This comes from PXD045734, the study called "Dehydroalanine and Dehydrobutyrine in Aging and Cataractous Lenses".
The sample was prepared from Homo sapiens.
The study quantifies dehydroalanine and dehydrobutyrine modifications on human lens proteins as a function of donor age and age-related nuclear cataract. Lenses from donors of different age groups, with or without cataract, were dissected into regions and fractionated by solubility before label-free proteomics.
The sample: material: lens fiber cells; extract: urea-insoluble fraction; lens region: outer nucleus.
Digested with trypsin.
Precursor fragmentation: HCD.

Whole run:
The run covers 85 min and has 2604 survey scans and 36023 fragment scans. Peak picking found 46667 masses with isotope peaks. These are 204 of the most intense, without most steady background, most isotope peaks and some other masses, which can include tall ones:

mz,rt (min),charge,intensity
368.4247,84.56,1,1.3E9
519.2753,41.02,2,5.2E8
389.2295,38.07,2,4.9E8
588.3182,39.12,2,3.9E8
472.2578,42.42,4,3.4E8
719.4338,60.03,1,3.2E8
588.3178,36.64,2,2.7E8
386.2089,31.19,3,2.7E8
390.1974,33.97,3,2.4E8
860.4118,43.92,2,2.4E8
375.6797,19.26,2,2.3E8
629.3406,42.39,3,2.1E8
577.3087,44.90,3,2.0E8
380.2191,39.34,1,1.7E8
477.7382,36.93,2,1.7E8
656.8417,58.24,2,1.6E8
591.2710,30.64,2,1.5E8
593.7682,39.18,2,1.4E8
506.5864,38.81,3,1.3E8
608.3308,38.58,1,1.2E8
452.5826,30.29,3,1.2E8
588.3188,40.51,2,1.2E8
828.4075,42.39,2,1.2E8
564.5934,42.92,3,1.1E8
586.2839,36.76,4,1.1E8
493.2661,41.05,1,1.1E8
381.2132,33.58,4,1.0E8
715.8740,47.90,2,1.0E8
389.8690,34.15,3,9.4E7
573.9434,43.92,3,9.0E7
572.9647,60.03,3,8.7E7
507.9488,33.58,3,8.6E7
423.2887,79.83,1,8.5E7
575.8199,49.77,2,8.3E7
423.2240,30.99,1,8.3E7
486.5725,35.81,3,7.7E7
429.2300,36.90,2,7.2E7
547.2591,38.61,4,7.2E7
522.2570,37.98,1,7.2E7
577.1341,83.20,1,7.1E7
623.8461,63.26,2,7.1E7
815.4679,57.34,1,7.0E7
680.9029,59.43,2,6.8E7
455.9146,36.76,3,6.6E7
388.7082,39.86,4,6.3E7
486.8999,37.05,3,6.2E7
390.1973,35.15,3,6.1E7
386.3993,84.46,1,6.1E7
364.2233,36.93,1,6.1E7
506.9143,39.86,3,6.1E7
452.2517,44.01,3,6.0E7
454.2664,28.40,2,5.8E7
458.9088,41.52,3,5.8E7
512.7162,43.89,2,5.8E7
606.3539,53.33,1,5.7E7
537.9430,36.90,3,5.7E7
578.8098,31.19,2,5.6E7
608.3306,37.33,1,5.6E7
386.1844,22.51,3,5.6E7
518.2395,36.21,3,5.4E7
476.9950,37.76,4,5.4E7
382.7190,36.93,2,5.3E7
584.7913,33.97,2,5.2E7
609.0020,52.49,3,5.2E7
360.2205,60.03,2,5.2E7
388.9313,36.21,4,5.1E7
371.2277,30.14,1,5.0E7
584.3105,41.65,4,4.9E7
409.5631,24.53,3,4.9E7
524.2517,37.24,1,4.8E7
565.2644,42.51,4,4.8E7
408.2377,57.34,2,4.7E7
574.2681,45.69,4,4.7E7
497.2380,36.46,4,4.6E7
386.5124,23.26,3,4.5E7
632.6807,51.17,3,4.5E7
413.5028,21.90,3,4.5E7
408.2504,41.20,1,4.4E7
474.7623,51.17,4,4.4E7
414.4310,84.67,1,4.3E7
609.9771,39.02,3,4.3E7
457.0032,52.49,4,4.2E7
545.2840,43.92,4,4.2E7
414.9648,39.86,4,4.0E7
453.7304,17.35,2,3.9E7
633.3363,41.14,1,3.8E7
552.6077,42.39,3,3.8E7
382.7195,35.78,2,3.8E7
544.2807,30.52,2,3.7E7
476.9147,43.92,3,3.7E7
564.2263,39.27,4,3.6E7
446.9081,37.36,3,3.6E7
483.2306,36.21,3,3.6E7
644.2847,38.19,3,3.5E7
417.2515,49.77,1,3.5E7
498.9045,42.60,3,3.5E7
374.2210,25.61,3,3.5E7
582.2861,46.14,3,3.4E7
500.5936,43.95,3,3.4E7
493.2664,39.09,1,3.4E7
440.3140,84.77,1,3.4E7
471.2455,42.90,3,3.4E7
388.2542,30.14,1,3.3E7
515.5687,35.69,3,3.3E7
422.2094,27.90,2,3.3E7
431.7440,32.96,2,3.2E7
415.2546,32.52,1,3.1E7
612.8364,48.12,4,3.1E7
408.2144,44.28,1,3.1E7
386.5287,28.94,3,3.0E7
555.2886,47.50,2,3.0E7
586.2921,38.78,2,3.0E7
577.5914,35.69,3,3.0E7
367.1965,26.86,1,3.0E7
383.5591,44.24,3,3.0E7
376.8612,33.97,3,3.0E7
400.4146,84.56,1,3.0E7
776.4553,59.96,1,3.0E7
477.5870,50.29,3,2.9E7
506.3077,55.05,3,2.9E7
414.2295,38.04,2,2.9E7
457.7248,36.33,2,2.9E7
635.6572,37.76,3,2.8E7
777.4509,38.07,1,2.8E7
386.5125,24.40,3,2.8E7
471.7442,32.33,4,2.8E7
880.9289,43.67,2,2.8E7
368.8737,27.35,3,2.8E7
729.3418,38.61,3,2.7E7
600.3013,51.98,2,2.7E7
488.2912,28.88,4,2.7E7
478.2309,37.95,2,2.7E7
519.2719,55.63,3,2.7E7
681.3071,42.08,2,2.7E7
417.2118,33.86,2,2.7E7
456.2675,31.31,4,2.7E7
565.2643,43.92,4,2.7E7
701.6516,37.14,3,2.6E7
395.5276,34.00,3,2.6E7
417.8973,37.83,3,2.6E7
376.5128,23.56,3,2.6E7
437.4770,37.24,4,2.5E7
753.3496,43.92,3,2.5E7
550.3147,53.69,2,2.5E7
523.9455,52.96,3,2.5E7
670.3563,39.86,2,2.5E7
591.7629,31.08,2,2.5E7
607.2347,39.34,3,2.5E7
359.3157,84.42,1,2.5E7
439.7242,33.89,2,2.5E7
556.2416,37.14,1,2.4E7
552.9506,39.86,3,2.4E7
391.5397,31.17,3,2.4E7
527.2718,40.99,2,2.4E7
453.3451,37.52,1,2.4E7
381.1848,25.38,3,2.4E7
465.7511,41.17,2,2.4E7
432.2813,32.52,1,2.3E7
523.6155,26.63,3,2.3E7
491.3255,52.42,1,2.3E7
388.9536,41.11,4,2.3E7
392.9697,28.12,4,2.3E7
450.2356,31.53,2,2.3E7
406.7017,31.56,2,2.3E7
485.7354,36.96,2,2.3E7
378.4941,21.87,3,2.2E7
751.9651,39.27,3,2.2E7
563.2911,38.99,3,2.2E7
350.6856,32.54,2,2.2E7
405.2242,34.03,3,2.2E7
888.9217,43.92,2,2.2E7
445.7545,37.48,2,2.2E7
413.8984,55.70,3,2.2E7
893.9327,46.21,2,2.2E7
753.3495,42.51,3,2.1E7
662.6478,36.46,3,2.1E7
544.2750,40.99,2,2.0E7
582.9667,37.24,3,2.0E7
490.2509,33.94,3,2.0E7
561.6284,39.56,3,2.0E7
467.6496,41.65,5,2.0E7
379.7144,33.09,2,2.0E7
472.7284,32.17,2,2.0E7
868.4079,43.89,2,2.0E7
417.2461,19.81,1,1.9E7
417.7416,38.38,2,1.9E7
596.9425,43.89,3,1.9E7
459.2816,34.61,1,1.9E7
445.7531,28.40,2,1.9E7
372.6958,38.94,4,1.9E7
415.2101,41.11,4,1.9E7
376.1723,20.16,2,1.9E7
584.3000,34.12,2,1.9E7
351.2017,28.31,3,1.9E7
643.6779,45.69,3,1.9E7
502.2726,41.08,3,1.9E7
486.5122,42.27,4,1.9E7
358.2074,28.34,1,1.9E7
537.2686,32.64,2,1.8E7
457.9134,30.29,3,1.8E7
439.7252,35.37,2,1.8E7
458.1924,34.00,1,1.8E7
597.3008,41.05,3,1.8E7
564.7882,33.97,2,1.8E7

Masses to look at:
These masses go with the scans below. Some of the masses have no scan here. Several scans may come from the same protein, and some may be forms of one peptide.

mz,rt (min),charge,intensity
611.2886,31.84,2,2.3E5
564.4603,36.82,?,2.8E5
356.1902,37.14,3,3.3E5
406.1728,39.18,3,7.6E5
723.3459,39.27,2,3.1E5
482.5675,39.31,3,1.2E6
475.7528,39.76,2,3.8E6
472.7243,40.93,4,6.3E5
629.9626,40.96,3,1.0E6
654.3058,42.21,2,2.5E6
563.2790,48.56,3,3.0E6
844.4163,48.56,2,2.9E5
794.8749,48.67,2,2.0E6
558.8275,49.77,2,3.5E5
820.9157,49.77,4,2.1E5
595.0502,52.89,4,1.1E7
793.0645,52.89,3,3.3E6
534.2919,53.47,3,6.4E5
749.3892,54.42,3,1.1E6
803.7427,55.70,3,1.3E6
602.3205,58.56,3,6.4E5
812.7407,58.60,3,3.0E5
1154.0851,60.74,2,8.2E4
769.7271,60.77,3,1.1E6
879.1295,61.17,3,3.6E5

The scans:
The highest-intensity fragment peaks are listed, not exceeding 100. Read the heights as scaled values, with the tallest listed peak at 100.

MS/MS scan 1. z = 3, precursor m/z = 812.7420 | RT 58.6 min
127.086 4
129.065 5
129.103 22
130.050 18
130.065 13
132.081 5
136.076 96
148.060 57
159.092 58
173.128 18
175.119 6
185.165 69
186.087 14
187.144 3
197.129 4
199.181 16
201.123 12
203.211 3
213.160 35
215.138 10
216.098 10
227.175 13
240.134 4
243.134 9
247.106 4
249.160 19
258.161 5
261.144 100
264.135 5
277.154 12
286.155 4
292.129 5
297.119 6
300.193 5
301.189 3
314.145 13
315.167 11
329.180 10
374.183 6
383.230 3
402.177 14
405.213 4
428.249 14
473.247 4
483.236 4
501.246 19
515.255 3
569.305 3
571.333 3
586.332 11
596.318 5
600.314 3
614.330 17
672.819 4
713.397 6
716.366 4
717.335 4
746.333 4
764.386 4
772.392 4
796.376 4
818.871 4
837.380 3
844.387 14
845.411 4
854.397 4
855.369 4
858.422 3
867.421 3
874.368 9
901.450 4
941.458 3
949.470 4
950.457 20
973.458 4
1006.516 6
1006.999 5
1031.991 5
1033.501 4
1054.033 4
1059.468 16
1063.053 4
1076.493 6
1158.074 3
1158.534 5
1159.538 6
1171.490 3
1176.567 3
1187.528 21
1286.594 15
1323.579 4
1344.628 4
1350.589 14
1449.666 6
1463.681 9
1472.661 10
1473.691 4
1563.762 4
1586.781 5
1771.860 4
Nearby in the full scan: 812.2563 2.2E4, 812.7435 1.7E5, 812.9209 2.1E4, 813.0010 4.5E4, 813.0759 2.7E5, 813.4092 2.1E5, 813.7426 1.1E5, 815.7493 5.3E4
Peptide call: VLSGAWVGFEHAGFQGQQYILE
Estimated probability: 99%
Source protein: Beta-crystallin A4 (CRYBA4, P53673)
Assignments:
| m/z | ion |
|---|---|
| 129.07 | GA internal |
| 130.05 | y1-H2O |
| 136.08 | Y immonium |
| 148.06 | y1 |
| 159.09 | W immonium |
| 173.13 | LS-CO internal |
| 185.17 | a2 |
| 186.09 | QG internal |
| 199.18 | IL-CO internal |
| 201.12 | LS internal |
| 213.16 | b2 |
| 216.10 | SGA internal |
| 227.18 | IL internal |
| 243.13 | y2-H2O |
| 249.16 | YI-CO internal |
| 258.16 | WV-CO internal |
| 261.14 | y2 |
| 264.14 | QY-CO internal |
| 277.15 | YI internal |
| 286.16 | WV internal |
| 292.13 | QY internal |
| 300.19 | b3 |
| 314.15 | QGQ internal |
| 329.18 | LSGA internal |
| 402.18 | SGAW internal |
| 405.21 | QYI internal |
| 428.25 | b5 |
| 586.33 | a6 |
| 596.32 | b6-H2O |
| 614.33 | b6 |
| 713.40 | b7 |
| 941.46 | b18-H2O++ |
| 950.46 | b18++ |
| 1031.99 | b19++ |
| 1586.78 | b15 |
| 1771.86 | b17 |

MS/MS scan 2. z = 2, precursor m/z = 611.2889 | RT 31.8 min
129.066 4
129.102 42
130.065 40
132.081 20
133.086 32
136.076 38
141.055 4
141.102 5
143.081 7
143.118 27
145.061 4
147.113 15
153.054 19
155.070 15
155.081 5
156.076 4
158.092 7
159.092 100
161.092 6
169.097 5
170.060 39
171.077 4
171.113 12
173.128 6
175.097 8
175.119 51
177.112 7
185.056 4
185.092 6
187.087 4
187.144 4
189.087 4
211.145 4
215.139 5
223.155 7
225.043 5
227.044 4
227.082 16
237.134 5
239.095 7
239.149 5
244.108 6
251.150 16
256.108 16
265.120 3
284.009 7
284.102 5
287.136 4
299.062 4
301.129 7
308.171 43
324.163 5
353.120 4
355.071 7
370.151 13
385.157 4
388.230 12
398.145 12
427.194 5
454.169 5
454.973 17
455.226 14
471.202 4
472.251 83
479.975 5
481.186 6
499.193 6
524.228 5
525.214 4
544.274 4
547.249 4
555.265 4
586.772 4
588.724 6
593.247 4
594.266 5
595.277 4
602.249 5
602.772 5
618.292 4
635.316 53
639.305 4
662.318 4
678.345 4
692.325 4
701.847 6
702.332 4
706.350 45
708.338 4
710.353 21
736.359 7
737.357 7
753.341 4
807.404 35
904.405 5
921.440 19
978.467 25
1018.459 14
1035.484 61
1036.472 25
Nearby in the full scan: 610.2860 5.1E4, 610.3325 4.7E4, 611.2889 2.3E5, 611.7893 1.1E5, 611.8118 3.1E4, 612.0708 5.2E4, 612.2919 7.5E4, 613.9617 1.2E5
Peptide call: WGGNTAYPAER
Estimated probability: 99%
Source protein: Beta-crystallin A4 (CRYBA4, P53673)
Assignments:
| m/z | ion |
|---|---|
| 136.08 | Y immonium |
| 141.10 | PA-CO internal |
| 158.09 | y1-NH3 |
| 159.09 | W immonium |
| 169.10 | PA internal |
| 175.12 | y1 |
| 244.11 | b2 |
| 287.14 | y2-NH3 |
| 301.13 | b3 |
| 398.15 | b4-NH3 |
| 455.23 | y4-NH3 |
| 472.25 | y4 |
| 499.19 | b5-NH3 |
| 602.77 | precursor-NH3++ |
| 618.29 | y5-NH3 |
| 635.32 | y5 |
| 706.35 | y6 |
| 807.40 | y7 |
| 904.41 | y8-NH3 |
| 921.44 | y8 |
| 978.47 | y9 |
| 1018.46 | y10-NH3 |
| 1035.48 | y10 |

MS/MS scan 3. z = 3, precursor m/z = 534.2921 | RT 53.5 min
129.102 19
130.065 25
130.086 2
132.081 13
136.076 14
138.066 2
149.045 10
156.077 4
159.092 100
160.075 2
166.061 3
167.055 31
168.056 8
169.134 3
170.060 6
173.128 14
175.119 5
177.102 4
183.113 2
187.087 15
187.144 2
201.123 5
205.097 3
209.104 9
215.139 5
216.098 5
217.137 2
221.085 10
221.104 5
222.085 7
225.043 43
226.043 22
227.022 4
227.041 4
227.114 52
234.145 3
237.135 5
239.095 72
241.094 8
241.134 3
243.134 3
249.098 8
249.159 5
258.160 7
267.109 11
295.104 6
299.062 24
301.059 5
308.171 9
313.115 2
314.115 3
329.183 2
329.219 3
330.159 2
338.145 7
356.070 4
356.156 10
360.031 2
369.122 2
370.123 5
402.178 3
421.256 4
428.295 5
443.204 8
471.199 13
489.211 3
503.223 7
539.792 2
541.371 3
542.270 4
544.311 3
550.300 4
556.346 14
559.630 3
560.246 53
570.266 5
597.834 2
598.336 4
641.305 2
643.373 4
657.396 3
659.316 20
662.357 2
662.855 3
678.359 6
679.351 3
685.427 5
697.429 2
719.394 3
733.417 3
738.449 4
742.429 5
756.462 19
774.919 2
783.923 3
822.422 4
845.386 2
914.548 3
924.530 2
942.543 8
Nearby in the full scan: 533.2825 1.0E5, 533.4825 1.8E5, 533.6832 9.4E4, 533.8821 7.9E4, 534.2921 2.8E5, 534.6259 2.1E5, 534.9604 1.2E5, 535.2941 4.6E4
Peptide call: SLKVLSGAWVGFEHA
Estimated probability: 99%
Source protein: Beta-crystallin A4 (CRYBA4, P53673)
Assignments:
| m/z | ion |
|---|---|
| 159.09 | W immonium |
| 173.13 | a2 |
| 183.11 | b2-H2O |
| 201.12 | b2 |
| 209.10 | y2-H2O |
| 216.10 | SGA internal |
| 227.11 | y2 |
| 329.18 | LSGA internal |
| 329.22 | b3 |
| 330.16 | y6++ |
| 338.15 | y3-H2O |
| 356.16 | y3 |
| 402.18 | SGAW internal |
| 471.20 | GFEH internal |
| 503.22 | y4 |
| 541.37 | b5 |
| 560.25 | y5 |
| 641.31 | y6-H2O |
| 659.32 | y6 |
| 685.43 | b7 |
| 738.45 | b8-H2O |
| 756.46 | b8 |
| 914.55 | a9 |
| 924.53 | b9-H2O |
| 942.54 | b9 |

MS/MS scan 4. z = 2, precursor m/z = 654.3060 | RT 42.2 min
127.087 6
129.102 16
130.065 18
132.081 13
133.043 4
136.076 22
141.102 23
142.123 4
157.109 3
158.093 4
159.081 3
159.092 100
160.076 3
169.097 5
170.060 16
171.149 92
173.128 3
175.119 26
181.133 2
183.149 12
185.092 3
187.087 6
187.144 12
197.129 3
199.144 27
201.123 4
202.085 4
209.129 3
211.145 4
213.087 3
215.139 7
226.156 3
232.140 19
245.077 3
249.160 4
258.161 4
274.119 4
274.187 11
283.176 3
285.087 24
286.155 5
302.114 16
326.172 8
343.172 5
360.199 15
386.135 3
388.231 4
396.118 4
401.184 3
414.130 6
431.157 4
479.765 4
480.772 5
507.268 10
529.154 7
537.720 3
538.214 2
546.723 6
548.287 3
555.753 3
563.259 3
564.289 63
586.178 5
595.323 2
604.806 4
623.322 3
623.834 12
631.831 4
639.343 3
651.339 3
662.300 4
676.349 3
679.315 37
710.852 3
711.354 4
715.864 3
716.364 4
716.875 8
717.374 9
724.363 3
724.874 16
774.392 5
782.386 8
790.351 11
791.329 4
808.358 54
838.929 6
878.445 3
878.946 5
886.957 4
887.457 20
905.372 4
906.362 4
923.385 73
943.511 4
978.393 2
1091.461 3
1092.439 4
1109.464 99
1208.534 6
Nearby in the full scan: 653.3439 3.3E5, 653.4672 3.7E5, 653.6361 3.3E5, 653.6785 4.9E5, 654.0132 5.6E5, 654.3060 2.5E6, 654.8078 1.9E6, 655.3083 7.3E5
Peptide call: VVWDEDGFQGR
Estimated probability: 99%
Source protein: Beta-crystallin A4 (CRYBA4, P53673)
Assignments:
| m/z | ion |
|---|---|
| 157.11 | y1-H2O |
| 158.09 | y1-NH3 |
| 159.09 | W immonium |
| 171.15 | a2 |
| 175.12 | y1 |
| 181.13 | b2-H2O |
| 199.14 | b2 |
| 232.14 | y2 |
| 245.08 | DE internal |
| 258.16 | VW-CO internal |
| 274.12 | WD-CO internal |
| 286.16 | VW internal |
| 302.11 | WD internal |
| 343.17 | y3-NH3 |
| 360.20 | y3 |
| 401.18 | VWD internal |
| 431.16 | WDE internal |
| 507.27 | y4 |
| 546.72 | y9-NH3++ |
| 564.29 | y5 |
| 679.32 | y6 |
| 790.35 | y7-H2O |
| 791.33 | y7-NH3 |
| 808.36 | y7 |
| 905.37 | y8-H2O |
| 906.36 | y8-NH3 |
| 923.39 | y8 |
| 1091.46 | y9-H2O |
| 1092.44 | y9-NH3 |
| 1109.46 | y9 |
| 1208.53 | y10 |

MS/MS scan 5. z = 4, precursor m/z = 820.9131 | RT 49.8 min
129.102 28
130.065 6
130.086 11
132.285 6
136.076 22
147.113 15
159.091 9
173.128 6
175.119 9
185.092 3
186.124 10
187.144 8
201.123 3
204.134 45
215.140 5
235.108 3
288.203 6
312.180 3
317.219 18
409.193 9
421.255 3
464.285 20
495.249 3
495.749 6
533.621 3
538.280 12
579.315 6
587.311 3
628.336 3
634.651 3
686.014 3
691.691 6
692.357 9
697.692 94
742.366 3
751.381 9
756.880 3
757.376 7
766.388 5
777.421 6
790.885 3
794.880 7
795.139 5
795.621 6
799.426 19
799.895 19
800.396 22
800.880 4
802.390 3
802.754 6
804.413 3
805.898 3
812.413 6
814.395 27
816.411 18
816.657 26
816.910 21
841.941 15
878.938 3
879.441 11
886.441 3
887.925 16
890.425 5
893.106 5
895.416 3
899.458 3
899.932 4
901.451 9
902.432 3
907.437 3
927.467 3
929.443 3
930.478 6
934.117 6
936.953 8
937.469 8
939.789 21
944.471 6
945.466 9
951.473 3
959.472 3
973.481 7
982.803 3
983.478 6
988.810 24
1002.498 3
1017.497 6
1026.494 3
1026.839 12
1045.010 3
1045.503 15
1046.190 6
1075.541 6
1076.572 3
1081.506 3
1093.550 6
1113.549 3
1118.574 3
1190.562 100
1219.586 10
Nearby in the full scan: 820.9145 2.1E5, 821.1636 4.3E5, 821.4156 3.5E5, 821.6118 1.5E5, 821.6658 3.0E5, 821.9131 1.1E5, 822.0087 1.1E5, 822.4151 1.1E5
Peptide call: LTSFRPAAC(cam)AN(deam)HRDSRLTIFEQEN(deam)FLGK
Estimated probability: 80%
Next best: other - 20%
Source protein: Beta-crystallin A4 (CRYBA4, P53673), if the peptide is right
Assignments:
| m/z | ion |
|---|---|
| 129.10 | y1-H2O |
| 130.09 | y1-NH3 |
| 147.11 | y1 |
| 186.12 | y2-H2O |
| 187.14 | a2 |
| 204.13 | y2 |
| 215.14 | b2 |
| 235.11 | SF internal |
| 317.22 | y3 |
| 409.19 | N(deam)HR internal |
| 464.29 | y4 |
| 495.25 | b13+++ |
| 538.28 | b10++ |
| 579.32 | y5 |
| 686.01 | b18+++ |
| 697.69 | y17+++ |
| 742.37 | b13++ |
| 790.89 | b14-H2O++ |
| 816.41 | precursor-H2O++++ |
| 816.66 | precursor-NH3++++ |
| 816.91 | precursor-NH3++++ M+1 |
| 841.94 | y14++ |
| 899.46 | y15++ |
| 901.45 | b23+++ |
| 939.79 | b24+++ |
| 988.81 | b25+++ |
| 1026.49 | b26+++ |
| 1045.50 | b27+++ |
| 1075.54 | b10 |
| 1190.56 | b11 |

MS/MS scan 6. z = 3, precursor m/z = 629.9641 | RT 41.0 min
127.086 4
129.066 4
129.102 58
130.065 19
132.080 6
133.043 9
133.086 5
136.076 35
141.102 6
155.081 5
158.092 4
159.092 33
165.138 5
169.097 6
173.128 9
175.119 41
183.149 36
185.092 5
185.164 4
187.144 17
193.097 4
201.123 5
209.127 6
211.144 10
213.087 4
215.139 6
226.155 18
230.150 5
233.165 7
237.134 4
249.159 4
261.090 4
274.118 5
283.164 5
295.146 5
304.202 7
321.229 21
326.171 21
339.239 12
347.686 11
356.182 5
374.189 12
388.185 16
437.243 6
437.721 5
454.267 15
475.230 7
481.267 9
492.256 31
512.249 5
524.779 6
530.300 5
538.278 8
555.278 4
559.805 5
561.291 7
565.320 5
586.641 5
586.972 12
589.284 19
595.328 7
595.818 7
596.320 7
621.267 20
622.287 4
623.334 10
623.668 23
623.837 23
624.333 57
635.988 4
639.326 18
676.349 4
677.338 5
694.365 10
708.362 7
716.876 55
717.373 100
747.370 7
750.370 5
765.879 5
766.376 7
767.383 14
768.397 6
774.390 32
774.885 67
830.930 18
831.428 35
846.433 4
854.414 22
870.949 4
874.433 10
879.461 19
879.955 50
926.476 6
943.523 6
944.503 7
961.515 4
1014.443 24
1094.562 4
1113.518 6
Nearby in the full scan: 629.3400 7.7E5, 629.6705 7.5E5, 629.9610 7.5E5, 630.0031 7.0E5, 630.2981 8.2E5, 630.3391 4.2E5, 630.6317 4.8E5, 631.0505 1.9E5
Peptide call: HVHSGAWVC(cam)SQFPGYR
Estimated probability: 99%
Source protein: Beta-crystallin A4 (CRYBA4, P53673)
Assignments:
| m/z | ion |
|---|---|
| 133.04 | C(cam) immonium |
| 136.08 | Y immonium |
| 158.09 | y1-NH3 |
| 159.09 | W immonium |
| 175.12 | y1 |
| 237.13 | b2 |
| 295.15 | b6++ |
| 356.18 | b3-H2O |
| 374.19 | b3 |
| 388.19 | b7++ |
| 437.72 | b8++ |
| 475.23 | y4-NH3 |
| 492.26 | y4 |
| 561.29 | a6 |
| 589.28 | b6 |
| 639.33 | y5 |
| 767.38 | y6 |
| 846.43 | a8 |
| 854.41 | y7 |
| 874.43 | b8 |
| 1014.44 | y8 |
| 1113.52 | y9 |

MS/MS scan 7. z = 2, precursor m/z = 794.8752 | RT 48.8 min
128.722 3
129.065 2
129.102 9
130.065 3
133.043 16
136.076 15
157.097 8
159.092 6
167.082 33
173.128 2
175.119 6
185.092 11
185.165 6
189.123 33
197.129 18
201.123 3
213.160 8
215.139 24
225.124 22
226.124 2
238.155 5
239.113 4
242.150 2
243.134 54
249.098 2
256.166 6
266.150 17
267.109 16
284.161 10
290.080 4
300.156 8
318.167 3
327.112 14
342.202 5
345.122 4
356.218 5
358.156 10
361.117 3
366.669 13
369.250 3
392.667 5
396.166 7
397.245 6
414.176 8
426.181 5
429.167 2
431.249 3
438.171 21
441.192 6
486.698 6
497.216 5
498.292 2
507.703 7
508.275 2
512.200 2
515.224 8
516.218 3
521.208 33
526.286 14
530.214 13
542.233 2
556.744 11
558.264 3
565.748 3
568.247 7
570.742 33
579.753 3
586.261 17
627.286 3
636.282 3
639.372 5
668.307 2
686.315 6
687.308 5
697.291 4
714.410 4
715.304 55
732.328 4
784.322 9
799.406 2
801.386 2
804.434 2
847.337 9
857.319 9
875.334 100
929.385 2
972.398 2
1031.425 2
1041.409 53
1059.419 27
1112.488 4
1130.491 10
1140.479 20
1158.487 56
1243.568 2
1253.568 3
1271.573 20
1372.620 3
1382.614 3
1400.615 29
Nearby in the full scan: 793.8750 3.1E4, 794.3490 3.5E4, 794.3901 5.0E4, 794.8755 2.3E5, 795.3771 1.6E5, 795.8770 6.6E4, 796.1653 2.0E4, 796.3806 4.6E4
Peptide call: HEFTAEC(cam)PSVLELG
Estimated probability: 99%
Source protein: Beta-crystallin A4 (CRYBA4, P53673)
Assignments:
| m/z | ion |
|---|---|
| 133.04 | C(cam) immonium |
| 157.10 | PS-CO internal |
| 167.08 | PS-H2O internal |
| 185.09 | PS internal |
| 185.17 | VL-CO internal |
| 189.12 | y2 |
| 213.16 | VL internal |
| 215.14 | LE-CO internal |
| 225.12 | LE-H2O internal |
| 239.11 | a2 |
| 243.13 | LE internal |
| 249.10 | b2-H2O |
| 266.15 | PSV-H2O internal |
| 267.11 | b2 |
| 284.16 | PSV internal |
| 290.08 | EC(cam) internal |
| 300.16 | y3-H2O |
| 318.17 | y3 |
| 327.11 | C(cam)PS-H2O internal |
| 342.20 | VLE internal |
| 345.12 | C(cam)PS internal |
| 356.22 | LEL internal |
| 361.12 | AEC(cam) internal |
| 396.17 | b3-H2O |
| 397.25 | PSVL internal |
| 414.18 | b3 |
| 429.17 | b7-H2O++ |
| 431.25 | y4 |
| 438.17 | b7++ |
| 486.70 | b8++ |
| 497.22 | b4-H2O |
| 515.22 | b4 |
| 521.21 | b9-H2O++ |
| 526.29 | PSVLE internal |
| 530.21 | b9++ |
| 558.26 | a5 |
| 568.25 | b5-H2O |
| 570.74 | b10-H2O++ |
| 579.75 | b10++ |
| 586.26 | b5 |
| 627.29 | b11-H2O++ |
| 639.37 | PSVLEL internal |
| 687.31 | a6 |
| 697.29 | b6-H2O |
| 714.41 | y7 |
| 715.30 | b6 |
| 847.34 | a7 |
| 857.32 | b7-H2O |
| 875.33 | b7 |
| 1031.43 | a9 |
| 1041.41 | b9-H2O |
| 1059.42 | b9 |
| 1130.49 | a10 |
| 1140.48 | b10-H2O |
| 1158.49 | b10 |
| 1253.57 | b11-H2O |
| 1271.57 | b11 |
| 1372.62 | a12 |
| 1382.61 | b12-H2O |
| 1400.62 | b12 |

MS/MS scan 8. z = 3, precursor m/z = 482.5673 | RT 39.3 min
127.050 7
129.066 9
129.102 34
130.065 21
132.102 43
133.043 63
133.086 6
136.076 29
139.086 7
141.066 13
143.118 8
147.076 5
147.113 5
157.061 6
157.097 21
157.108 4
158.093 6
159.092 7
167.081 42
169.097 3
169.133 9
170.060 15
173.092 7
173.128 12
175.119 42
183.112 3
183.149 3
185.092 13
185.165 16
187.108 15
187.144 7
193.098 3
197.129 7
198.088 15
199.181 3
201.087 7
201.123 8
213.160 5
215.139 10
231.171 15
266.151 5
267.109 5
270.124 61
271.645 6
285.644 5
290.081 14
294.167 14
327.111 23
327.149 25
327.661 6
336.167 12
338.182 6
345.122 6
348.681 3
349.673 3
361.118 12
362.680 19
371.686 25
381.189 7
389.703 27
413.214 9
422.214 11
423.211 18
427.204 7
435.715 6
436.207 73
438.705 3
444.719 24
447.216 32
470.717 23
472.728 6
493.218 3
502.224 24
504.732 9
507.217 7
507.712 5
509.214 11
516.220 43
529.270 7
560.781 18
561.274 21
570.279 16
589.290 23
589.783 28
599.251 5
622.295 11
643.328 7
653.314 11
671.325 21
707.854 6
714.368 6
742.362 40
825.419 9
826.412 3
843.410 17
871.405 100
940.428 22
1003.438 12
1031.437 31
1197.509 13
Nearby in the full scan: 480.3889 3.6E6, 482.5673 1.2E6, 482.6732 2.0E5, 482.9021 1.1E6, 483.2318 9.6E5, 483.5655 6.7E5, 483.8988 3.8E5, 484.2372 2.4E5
Peptide call: RHEFTAEC(cam)PSVL
Estimated probability: 99%
Source protein: Beta-crystallin A4 (CRYBA4, P53673)
Assignments:
| m/z | ion |
|---|---|
| 132.10 | y1 |
| 133.04 | C(cam) immonium |
| 213.16 | y2-H2O |
| 231.17 | y2 |
| 285.64 | b4++ |
| 294.17 | b2 |
| 327.11 | C(cam)PS-H2O internal |
| 336.17 | b5++ |
| 345.12 | C(cam)PS internal |
| 361.12 | AEC(cam) internal |
| 362.68 | b6-H2O++ |
| 371.69 | b6++ |
| 423.21 | b3 |
| 427.20 | b7-H2O++ |
| 436.21 | b7++ |
| 507.22 | b8-H2O++ |
| 507.71 | b8-NH3++ |
| 516.22 | b8++ |
| 570.28 | b4 |
| 643.33 | a5 |
| 653.31 | b5-H2O |
| 671.33 | b5 |
| 714.37 | a6 |
| 742.36 | b6 |
| 843.41 | a7 |
| 871.41 | b7 |
| 1003.44 | a8 |
| 1031.44 | b8 |
| 1197.51 | b10-H2O |

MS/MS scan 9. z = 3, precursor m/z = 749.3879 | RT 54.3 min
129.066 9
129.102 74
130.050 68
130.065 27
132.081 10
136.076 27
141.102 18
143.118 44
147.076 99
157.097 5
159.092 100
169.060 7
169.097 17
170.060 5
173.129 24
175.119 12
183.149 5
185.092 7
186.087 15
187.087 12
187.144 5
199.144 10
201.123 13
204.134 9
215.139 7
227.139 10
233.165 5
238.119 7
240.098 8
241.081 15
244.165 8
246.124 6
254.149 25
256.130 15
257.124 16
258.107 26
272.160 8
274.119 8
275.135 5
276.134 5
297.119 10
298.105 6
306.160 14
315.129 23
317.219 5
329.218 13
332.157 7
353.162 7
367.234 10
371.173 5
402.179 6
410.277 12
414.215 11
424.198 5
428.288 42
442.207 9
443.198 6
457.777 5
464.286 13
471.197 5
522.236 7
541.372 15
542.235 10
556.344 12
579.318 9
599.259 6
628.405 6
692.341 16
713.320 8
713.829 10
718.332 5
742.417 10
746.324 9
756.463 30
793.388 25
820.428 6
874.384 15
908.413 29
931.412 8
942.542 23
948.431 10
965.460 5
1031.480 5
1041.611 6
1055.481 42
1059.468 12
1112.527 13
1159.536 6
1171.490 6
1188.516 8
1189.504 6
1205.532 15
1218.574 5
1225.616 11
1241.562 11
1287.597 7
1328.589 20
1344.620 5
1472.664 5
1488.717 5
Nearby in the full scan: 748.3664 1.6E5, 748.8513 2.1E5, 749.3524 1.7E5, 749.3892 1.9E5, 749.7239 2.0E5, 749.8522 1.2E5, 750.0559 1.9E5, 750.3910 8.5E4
Against scan 3, this peptide measures about 645.29 Da heavier. The peaks in common include scan 3's b2, b3, b5, b8 and b9. Shifted by that mass: scan 3's y5 to 1205.53 (y11 here).
Peptide call: SLKVLSGAWVGFEHAGFQGQQ
Estimated probability: 99%
Source protein: Beta-crystallin A4 (CRYBA4, P53673)
Assignments:
| m/z | ion |
|---|---|
| 129.07 | y1-H2O |
| 130.05 | y1-NH3 |
| 147.08 | y1 |
| 159.09 | W immonium |
| 173.13 | a2 |
| 201.12 | b2 |
| 257.12 | y2-H2O |
| 258.11 | y2-NH3 |
| 275.14 | y2 |
| 276.13 | AGF internal |
| 315.13 | y3-NH3 |
| 329.22 | b3 |
| 332.16 | y3 |
| 402.18 | SGAW internal |
| 410.28 | b4-H2O |
| 414.22 | GAWV internal |
| 428.29 | b4 |
| 442.21 | y4-H2O |
| 471.20 | GFEH internal |
| 541.37 | b5 |
| 628.41 | b6 |
| 756.46 | b8 |
| 820.43 | b16++ |
| 942.54 | b9 |
| 1041.61 | b10 |
| 1188.52 | y11-NH3 |
| 1205.53 | y11 |
| 1472.66 | y13-H2O |

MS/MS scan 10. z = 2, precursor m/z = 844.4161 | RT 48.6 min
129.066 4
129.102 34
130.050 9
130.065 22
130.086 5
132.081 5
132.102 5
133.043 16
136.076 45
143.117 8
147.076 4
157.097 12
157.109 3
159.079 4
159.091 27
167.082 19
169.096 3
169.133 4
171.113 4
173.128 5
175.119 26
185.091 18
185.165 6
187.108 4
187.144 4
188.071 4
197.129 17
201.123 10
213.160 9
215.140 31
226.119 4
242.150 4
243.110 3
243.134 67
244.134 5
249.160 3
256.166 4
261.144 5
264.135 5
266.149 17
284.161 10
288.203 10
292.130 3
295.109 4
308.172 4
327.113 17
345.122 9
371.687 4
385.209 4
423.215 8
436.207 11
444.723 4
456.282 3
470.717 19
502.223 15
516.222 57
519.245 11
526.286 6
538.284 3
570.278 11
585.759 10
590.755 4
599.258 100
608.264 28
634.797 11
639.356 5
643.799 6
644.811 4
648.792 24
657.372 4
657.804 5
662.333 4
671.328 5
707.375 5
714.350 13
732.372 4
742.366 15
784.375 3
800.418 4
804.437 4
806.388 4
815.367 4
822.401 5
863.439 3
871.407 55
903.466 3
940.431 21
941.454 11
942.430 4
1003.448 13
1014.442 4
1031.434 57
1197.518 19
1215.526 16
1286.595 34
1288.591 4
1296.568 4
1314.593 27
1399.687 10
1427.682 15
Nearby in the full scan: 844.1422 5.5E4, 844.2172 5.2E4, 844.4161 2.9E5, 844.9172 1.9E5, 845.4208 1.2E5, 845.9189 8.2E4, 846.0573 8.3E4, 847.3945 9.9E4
Against scan 8, this peptide measures about 242.14 Da heavier. Shared peaks include that scan's b4, b5, b6, b7, b7++, b8, b8++ and y1.
Peptide call: RHEFTAEC(cam)PSVLEL
Estimated probability: 99%
Source protein: Beta-crystallin A4 (CRYBA4, P53673)
Assignments:
| m/z | ion |
|---|---|
| 132.10 | y1 |
| 133.04 | C(cam) immonium |
| 157.10 | PS-CO internal |
| 167.08 | PS-H2O internal |
| 169.10 | SV-H2O internal |
| 185.09 | PS internal |
| 185.17 | VL-CO internal |
| 187.11 | SV internal |
| 213.16 | VL internal |
| 243.13 | y2-H2O |
| 261.14 | y2 |
| 266.15 | PSV-H2O internal |
| 284.16 | PSV internal |
| 327.11 | C(cam)PS-H2O internal |
| 345.12 | C(cam)PS internal |
| 423.22 | b3 |
| 436.21 | b7++ |
| 516.22 | b8++ |
| 526.29 | PSVLE internal |
| 570.28 | b4 |
| 599.26 | b10-H2O++ |
| 608.26 | b10++ |
| 648.79 | b11-H2O++ |
| 657.37 | y6 |
| 657.80 | b11++ |
| 671.33 | b5 |
| 714.35 | b12++ |
| 742.37 | b6 |
| 871.41 | b7 |
| 1003.45 | a8 |
| 1031.43 | b8 |
| 1197.52 | b10-H2O |
| 1215.53 | b10 |
| 1286.60 | a11 |
| 1296.57 | b11-H2O |
| 1314.59 | b11 |
| 1399.69 | a12 |
| 1427.68 | b12 |

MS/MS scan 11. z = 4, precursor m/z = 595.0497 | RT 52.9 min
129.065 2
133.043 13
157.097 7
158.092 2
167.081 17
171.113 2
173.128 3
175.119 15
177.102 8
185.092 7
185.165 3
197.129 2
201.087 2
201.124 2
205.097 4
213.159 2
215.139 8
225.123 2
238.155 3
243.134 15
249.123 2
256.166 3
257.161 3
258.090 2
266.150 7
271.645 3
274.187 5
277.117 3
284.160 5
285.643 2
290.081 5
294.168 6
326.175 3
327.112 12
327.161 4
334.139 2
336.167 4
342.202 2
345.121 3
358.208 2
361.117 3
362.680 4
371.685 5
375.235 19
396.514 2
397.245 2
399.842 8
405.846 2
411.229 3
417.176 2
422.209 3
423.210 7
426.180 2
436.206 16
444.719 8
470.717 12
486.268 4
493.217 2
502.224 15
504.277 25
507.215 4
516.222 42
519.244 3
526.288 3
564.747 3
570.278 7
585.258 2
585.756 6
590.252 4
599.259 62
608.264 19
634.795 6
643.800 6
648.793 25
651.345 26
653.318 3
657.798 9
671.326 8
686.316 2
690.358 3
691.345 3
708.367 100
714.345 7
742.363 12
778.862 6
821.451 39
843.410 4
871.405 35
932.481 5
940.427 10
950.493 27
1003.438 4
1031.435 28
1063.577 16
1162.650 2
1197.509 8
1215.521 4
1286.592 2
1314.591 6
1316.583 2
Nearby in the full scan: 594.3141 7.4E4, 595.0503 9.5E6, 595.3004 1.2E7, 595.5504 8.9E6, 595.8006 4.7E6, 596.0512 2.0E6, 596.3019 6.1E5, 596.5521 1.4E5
Against scan 10, the neutral mass is about 689.35 Da heavier. The peaks in common include scan 10's b7++, b8, b8++, b10, b10++, b11, b11++ and b12++. Moved by the same mass: that scan's y1 to 821.45 (y7 here), y2 to 950.49 (y8 here).
Peptide call: RHEFTAEC(cam)PSVLELGFETVR
Estimated probability: 99%
Source protein: Beta-crystallin A4 (CRYBA4, P53673)
Assignments:
| m/z | ion |
|---|---|
| 133.04 | C(cam) immonium |
| 157.10 | PS-CO internal |
| 158.09 | y1-NH3 |
| 167.08 | PS-H2O internal |
| 171.11 | LG internal |
| 173.13 | TV-CO internal |
| 175.12 | y1 |
| 177.10 | GF-CO internal |
| 185.09 | PS internal |
| 185.17 | VL-CO internal |
| 201.09 | AE internal |
| 201.12 | TV internal |
| 205.10 | GF internal |
| 213.16 | VL internal |
| 215.14 | LE-CO internal |
| 225.12 | LE-H2O internal |
| 243.13 | LE internal |
| 249.12 | FT internal |
| 257.16 | y2-NH3 |
| 258.09 | C(cam)P internal |
| 266.15 | PSV-H2O internal |
| 274.19 | y2 |
| 277.12 | EF internal |
| 284.16 | PSV internal |
| 285.64 | b4++ |
| 290.08 | EC(cam) internal |
| 294.17 | b2 |
| 326.18 | y5++ |
| 327.11 | C(cam)PS-H2O internal |
| 327.16 | b5-H2O++ |
| 334.14 | GFE internal |
| 336.17 | b5++ |
| 342.20 | VLE internal |
| 345.12 | C(cam)PS internal |
| 358.21 | y3-NH3 |
| 361.12 | AEC(cam) internal |
| 362.68 | b6-H2O++ |
| 371.69 | b6++ |
| 375.24 | y3 |
| 397.25 | PSVL internal |
| 405.85 | b10+++ |
| 411.23 | y7++ |
| 423.21 | b3 |
| 436.21 | b7++ |
| 486.27 | y4-H2O |
| 504.28 | y4 |
| 507.22 | b8-H2O++ |
| 516.22 | b8++ |
| 526.29 | PSVLE internal |
| 564.75 | b9++ |
| 570.28 | b4 |
| 599.26 | b10-H2O++ |
| 608.26 | b10++ |
| 648.79 | b11-H2O++ |
| 651.35 | y5 |
| 653.32 | b5-H2O |
| 657.80 | b11++ |
| 671.33 | b5 |
| 690.36 | y6-H2O |
| 691.35 | y6-NH3 |
| 708.37 | y6 |
| 714.35 | b12++ |
| 742.36 | b6 |
| 778.86 | b13++ |
| 821.45 | y7 |
| 843.41 | a7 |
| 871.41 | b7 |
| 932.48 | y8-H2O |
| 950.49 | y8 |
| 1003.44 | a8 |
| 1031.44 | b8 |
| 1063.58 | y9 |
| 1162.65 | y10 |
| 1197.51 | b10-H2O |
| 1215.52 | b10 |
| 1286.59 | a11 |
| 1314.59 | b11 |

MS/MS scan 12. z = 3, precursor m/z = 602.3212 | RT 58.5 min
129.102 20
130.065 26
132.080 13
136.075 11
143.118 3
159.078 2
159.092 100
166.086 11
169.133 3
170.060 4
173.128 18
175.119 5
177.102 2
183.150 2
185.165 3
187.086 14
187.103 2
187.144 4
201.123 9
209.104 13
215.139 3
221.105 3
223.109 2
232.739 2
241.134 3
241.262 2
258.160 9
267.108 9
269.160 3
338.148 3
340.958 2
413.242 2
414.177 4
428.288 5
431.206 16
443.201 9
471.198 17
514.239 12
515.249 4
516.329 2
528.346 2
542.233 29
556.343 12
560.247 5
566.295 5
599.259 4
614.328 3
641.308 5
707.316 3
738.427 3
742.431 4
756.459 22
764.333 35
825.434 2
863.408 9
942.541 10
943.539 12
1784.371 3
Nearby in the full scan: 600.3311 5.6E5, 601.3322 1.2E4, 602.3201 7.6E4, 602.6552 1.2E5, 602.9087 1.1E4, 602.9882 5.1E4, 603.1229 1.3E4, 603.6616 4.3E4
Against scan 3, this peptide measures about 204.09 Da heavier. The peaks in common include that scan's b2, b8 and b9. Shifted by that mass: that scan's y2 to 431.21 (y4 here), y3 to 560.25 (y5 here), y4 to 707.32 (y6 here), y5 to 764.33 (y7 here), y6 to 863.41 (y8 here).
Peptide call: SLKVLSGAWVGFEHAGF
Estimated probability: 99%
Source protein: Beta-crystallin A4 (CRYBA4, P53673)
Assignments:
| m/z | ion |
|---|---|
| 159.09 | W immonium |
| 166.09 | y1 |
| 173.13 | a2 |
| 201.12 | b2 |
| 209.10 | HA internal |
| 223.11 | y2 |
| 267.11 | EH internal |
| 338.15 | EHA internal |
| 414.18 | FEH internal |
| 428.29 | b4 |
| 431.21 | y4 |
| 471.20 | GFEH internal |
| 542.23 | y5-H2O |
| 560.25 | y5 |
| 707.32 | y6 |
| 756.46 | b8 |
| 764.33 | y7 |
| 863.41 | y8 |
| 942.54 | b9 |

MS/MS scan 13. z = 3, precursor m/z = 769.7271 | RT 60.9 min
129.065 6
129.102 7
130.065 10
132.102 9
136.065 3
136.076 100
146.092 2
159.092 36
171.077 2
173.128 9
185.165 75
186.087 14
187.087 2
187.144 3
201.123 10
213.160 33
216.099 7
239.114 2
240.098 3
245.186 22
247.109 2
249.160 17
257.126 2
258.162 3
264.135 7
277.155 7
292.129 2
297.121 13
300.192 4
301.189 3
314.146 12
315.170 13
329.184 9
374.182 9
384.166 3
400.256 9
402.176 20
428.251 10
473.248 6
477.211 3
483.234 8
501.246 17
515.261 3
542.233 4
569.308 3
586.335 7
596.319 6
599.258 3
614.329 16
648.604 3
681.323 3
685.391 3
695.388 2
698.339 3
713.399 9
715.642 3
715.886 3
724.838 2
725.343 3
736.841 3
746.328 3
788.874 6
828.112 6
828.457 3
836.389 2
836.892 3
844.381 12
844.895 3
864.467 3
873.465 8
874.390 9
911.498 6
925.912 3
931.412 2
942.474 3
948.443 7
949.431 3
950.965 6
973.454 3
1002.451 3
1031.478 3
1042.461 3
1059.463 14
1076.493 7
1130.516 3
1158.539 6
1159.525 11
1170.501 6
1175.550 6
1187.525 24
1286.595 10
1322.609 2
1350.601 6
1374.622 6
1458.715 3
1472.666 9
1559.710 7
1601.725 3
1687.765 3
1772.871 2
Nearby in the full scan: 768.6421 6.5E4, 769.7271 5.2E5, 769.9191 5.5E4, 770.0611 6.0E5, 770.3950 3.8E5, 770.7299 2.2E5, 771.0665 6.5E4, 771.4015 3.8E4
Relative to scan 1, this peptide measures about 129.04 Da lighter. Shared peaks include that scan's b2, b3, b5, b6 and b7. Shifted by that mass: scan 1's y2 to 132.10 (y1 here).
Peptide call: VLSGAWVGFEHAGFQGQQYIL
Estimated probability: 90%
Source protein: Beta-crystallin A4 (CRYBA4, P53673)
Assignments:
| m/z | ion |
|---|---|
| 132.10 | y1 |
| 136.08 | Y immonium |
| 159.09 | W immonium |
| 185.17 | a2 |
| 213.16 | b2 |
| 216.10 | SGA internal |
| 245.19 | y2 |
| 300.19 | b3 |
| 314.15 | QGQ internal |
| 329.18 | LSGA internal |
| 400.26 | a5 |
| 402.18 | SGAW internal |
| 428.25 | b5 |
| 477.21 | GQQY internal |
| 586.34 | a6 |
| 596.32 | b6-H2O |
| 614.33 | b6 |
| 695.39 | b7-H2O |
| 713.40 | b7 |
| 788.87 | y14-H2O++ |
| 1458.72 | b14 |

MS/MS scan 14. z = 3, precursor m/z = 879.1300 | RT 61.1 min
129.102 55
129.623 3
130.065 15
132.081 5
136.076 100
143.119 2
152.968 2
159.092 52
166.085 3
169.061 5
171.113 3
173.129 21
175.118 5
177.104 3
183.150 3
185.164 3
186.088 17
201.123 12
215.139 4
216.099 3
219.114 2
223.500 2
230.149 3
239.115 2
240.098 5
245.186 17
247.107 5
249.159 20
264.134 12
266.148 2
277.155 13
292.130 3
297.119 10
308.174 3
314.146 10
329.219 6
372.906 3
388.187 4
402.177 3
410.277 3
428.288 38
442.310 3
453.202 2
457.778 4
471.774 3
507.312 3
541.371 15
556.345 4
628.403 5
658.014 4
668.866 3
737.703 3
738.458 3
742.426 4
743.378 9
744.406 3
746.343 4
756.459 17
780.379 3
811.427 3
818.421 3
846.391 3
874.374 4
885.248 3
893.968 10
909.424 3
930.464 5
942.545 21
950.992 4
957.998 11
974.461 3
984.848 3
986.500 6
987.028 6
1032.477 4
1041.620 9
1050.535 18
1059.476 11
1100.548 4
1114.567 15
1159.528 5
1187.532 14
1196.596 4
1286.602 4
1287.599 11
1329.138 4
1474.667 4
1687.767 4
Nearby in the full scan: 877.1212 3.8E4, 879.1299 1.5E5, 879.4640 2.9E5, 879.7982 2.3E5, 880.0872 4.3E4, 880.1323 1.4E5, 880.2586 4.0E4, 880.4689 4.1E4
Relative to scan 13, the neutral mass is about 328.21 Da heavier. Shared peaks include scan 13's y2. Shifted by that mass: that scan's b2 to 541.37 (b5 here), b3 to 628.40 (b6 here), b5 to 756.46 (b8 here), b6 to 942.55 (b9 here).
Peptide call: SLKVLSGAWVGFEHAGFQGQQYIL
Estimated probability: 99%
Source protein: Beta-crystallin A4 (CRYBA4, P53673)
Assignments:
| m/z | ion |
|---|---|
| 136.08 | Y immonium |
| 159.09 | W immonium |
| 173.13 | a2 |
| 186.09 | QG internal |
| 201.12 | b2 |
| 216.10 | SGA internal |
| 245.19 | y2 |
| 249.16 | YI-CO internal |
| 264.13 | QY-CO internal |
| 277.16 | YI internal |
| 292.13 | QY internal |
| 314.15 | QGQ internal |
| 329.22 | b3 |
| 402.18 | SGAW internal |
| 410.28 | b4-H2O |
| 428.29 | b4 |
| 471.77 | b9++ |
| 541.37 | b5 |
| 628.40 | b6 |
| 738.46 | b8-H2O |
| 756.46 | b8 |
| 811.43 | b16-H2O++ |
| 893.97 | b17++ |
| 942.55 | b9 |
| 958.00 | b18++ |
| 986.50 | b19++ |
| 1050.54 | b20++ |
| 1114.57 | b21++ |

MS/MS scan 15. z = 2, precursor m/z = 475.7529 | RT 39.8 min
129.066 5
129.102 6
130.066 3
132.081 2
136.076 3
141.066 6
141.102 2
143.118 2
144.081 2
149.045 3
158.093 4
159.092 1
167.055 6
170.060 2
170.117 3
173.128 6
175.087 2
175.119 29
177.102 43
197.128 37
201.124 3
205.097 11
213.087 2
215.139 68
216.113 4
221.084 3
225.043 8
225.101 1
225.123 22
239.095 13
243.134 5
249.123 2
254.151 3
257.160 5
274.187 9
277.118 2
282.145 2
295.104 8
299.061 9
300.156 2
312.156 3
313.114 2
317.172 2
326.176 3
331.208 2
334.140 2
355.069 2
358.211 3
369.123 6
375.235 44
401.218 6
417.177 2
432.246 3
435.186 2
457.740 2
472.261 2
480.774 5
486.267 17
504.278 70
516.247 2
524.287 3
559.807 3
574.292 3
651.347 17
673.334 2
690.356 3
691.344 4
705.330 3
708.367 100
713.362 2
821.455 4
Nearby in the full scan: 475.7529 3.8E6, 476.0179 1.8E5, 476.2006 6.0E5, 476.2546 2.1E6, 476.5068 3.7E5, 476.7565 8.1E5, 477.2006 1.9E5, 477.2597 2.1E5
Against scan 11, this peptide measures about 1426.68 Da lighter. Shared peaks include that scan's y1, y2, y3, y4, y5, y5++, y6 and y7.
Peptide call: ELGFETVR
Estimated probability: 99%
Source protein: Beta-crystallin A4 (CRYBA4, P53673)
Assignments:
| m/z | ion |
|---|---|
| 158.09 | y1-NH3 |
| 173.13 | TV-CO internal |
| 175.12 | y1 |
| 177.10 | GF-CO internal |
| 201.12 | TV internal |
| 205.10 | GF internal |
| 215.14 | a2 |
| 225.12 | b2-H2O |
| 243.13 | b2 |
| 249.12 | FE-CO internal |
| 257.16 | y2-NH3 |
| 274.19 | y2 |
| 277.12 | FE internal |
| 282.15 | b3-H2O |
| 300.16 | b3 |
| 317.17 | y5-H2O++ |
| 326.18 | y5++ |
| 334.14 | GFE internal |
| 358.21 | y3-NH3 |
| 375.24 | y3 |
| 435.19 | GFET internal |
| 486.27 | y4-H2O |
| 504.28 | y4 |
| 651.35 | y5 |
| 690.36 | y6-H2O |
| 691.34 | y6-NH3 |
| 708.37 | y6 |
| 821.46 | y7 |

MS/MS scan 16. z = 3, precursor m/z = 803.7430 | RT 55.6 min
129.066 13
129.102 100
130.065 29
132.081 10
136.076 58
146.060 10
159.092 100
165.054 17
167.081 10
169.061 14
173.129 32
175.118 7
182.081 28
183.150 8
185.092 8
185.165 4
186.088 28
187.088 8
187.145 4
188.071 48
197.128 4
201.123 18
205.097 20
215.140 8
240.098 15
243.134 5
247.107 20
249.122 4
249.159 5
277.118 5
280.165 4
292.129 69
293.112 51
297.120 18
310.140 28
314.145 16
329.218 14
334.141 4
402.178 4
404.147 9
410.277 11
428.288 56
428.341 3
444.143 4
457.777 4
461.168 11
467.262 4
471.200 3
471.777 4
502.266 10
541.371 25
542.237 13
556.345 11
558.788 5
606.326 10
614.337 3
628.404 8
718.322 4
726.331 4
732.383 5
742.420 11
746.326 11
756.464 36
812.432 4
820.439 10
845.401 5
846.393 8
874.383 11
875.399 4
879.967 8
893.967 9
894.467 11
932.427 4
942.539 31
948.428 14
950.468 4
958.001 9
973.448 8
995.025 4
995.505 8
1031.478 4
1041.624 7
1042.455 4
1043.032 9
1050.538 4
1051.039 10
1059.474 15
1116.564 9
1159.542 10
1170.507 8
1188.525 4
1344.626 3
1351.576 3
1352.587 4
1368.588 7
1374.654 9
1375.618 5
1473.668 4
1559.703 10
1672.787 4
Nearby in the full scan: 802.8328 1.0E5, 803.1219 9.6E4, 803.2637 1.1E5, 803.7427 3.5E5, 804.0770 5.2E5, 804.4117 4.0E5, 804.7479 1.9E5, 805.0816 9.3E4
Compared with scan 9, the neutral mass is about 163.07 Da heavier. Recurring here: that scan's b3, b4, b5, b6, b8, b9, b10 and b16++. Moved by the same mass: that scan's y1 to 310.14 (y2 here), y11 to 1368.59 (y12 here).
Peptide call: SLKVLSGAWVGFEHAGFQGQQY
Estimated probability: 99%
Source protein: Beta-crystallin A4 (CRYBA4, P53673)
Assignments:
| m/z | ion |
|---|---|
| 136.08 | Y immonium |
| 159.09 | W immonium |
| 173.13 | a2 |
| 182.08 | y1 |
| 201.12 | b2 |
| 292.13 | y2-H2O |
| 293.11 | y2-NH3 |
| 310.14 | y2 |
| 314.15 | QGQ internal |
| 329.22 | b3 |
| 334.14 | GFE internal |
| 402.18 | SGAW internal |
| 410.28 | b4-H2O |
| 428.29 | b4 |
| 471.20 | GFEH internal |
| 471.78 | b9++ |
| 541.37 | b5 |
| 628.40 | b6 |
| 756.46 | b8 |
| 820.44 | b16++ |
| 893.97 | b17++ |
| 894.47 | b17++ M+1 |
| 942.54 | b9 |
| 958.00 | b18++ |
| 1041.62 | b10 |
| 1050.54 | b20++ |
| 1051.04 | b20++ M+1 |
| 1351.58 | y12-NH3 |
| 1352.59 | y12-NH3 M+1 |
| 1368.59 | y12 |

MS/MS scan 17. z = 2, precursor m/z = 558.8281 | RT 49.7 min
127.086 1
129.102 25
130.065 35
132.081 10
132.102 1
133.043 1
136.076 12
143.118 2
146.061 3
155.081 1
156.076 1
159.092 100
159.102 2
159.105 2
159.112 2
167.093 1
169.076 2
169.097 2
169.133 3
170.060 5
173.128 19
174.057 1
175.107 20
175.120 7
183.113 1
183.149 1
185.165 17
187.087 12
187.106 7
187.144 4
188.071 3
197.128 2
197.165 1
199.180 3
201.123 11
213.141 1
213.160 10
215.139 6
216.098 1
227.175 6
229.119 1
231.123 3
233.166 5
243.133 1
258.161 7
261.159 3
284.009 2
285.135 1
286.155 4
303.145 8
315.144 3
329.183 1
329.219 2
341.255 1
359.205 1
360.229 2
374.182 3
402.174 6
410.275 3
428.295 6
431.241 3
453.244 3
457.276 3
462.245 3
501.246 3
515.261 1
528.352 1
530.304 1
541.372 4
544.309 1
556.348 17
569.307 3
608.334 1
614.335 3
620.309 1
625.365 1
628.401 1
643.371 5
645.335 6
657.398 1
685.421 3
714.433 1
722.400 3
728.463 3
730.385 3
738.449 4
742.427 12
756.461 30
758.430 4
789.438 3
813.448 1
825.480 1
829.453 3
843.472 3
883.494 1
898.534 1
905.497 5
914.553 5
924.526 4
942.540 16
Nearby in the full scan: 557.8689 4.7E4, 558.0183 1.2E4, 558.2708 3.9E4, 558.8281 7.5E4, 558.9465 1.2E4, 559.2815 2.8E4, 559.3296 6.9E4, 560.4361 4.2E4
Compared with scan 3, this peptide measures about 484.21 Da lighter. Recurring here: that scan's b2, b3, b5, b7, b8 and b9. Shifted by that mass: scan 3's y6 to 175.11 (y2 here).
Peptide call: SLKVLSGAWVG
Estimated probability: 99%
Source protein: Beta-crystallin A4 (CRYBA4, P53673)
Assignments:
| m/z | ion |
|---|---|
| 159.09 | W immonium |
| 173.13 | a2 |
| 175.11 | y2 |
| 183.11 | b2-H2O |
| 201.12 | b2 |
| 216.10 | SGA internal |
| 315.14 | GAW internal |
| 329.18 | LSGA internal |
| 329.22 | b3 |
| 341.26 | LKV internal |
| 402.17 | SGAW internal |
| 410.28 | b4-H2O |
| 541.37 | b5 |
| 628.40 | b6 |
| 685.42 | b7 |
| 728.46 | a8 |
| 738.45 | b8-H2O |
| 756.46 | b8 |
| 924.53 | b9-H2O |
| 942.54 | b9 |

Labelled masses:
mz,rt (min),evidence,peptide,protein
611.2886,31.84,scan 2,WGGNTAYPAER,CRYBA4
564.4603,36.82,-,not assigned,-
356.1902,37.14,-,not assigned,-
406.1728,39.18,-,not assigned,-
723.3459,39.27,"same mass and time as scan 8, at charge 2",RHEFTAEC(cam)PSVL,CRYBA4
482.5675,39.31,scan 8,RHEFTAEC(cam)PSVL,CRYBA4
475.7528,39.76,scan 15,ELGFETVR,CRYBA4
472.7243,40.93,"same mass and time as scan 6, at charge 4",HVHSGAWVC(cam)SQFPGYR,CRYBA4
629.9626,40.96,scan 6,HVHSGAWVC(cam)SQFPGYR,CRYBA4
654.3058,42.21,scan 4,VVWDEDGFQGR,CRYBA4
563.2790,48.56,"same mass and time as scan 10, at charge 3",RHEFTAEC(cam)PSVLEL,CRYBA4
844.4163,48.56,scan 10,RHEFTAEC(cam)PSVLEL,CRYBA4
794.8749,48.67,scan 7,HEFTAEC(cam)PSVLELG,CRYBA4
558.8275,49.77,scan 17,SLKVLSGAWVG,CRYBA4
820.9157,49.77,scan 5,LTSFRPAAC(cam)AN(deam)HRDSRLTIFEQEN(deam)FLGK (uncertain),"CRYBA4, if the peptide is right"
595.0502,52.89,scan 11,RHEFTAEC(cam)PSVLELGFETVR,CRYBA4
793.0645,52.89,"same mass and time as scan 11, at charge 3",RHEFTAEC(cam)PSVLELGFETVR,CRYBA4
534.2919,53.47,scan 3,SLKVLSGAWVGFEHA,CRYBA4
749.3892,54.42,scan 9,SLKVLSGAWVGFEHAGFQGQQ,CRYBA4
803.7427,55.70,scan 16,SLKVLSGAWVGFEHAGFQGQQY,CRYBA4
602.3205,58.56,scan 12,SLKVLSGAWVGFEHAGF,CRYBA4
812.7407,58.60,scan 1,VLSGAWVGFEHAGFQGQQYILE,CRYBA4
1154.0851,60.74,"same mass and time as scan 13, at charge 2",VLSGAWVGFEHAGFQGQQYIL,CRYBA4
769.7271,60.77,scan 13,VLSGAWVGFEHAGFQGQQYIL,CRYBA4
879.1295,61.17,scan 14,SLKVLSGAWVGFEHAGFQGQQYIL,CRYBA4

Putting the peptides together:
- Scans 1, 2, 3, 4, 6, 7, 8, 9, 10, 11, 12, 13, 14, 15, 16 and 17: 16 peptides of Beta-crystallin A4 (CRYBA4, P53673). These scans cover residues 15-70, 80-90 and 143-158 of its 196 residues. Scan 5 may belong here too.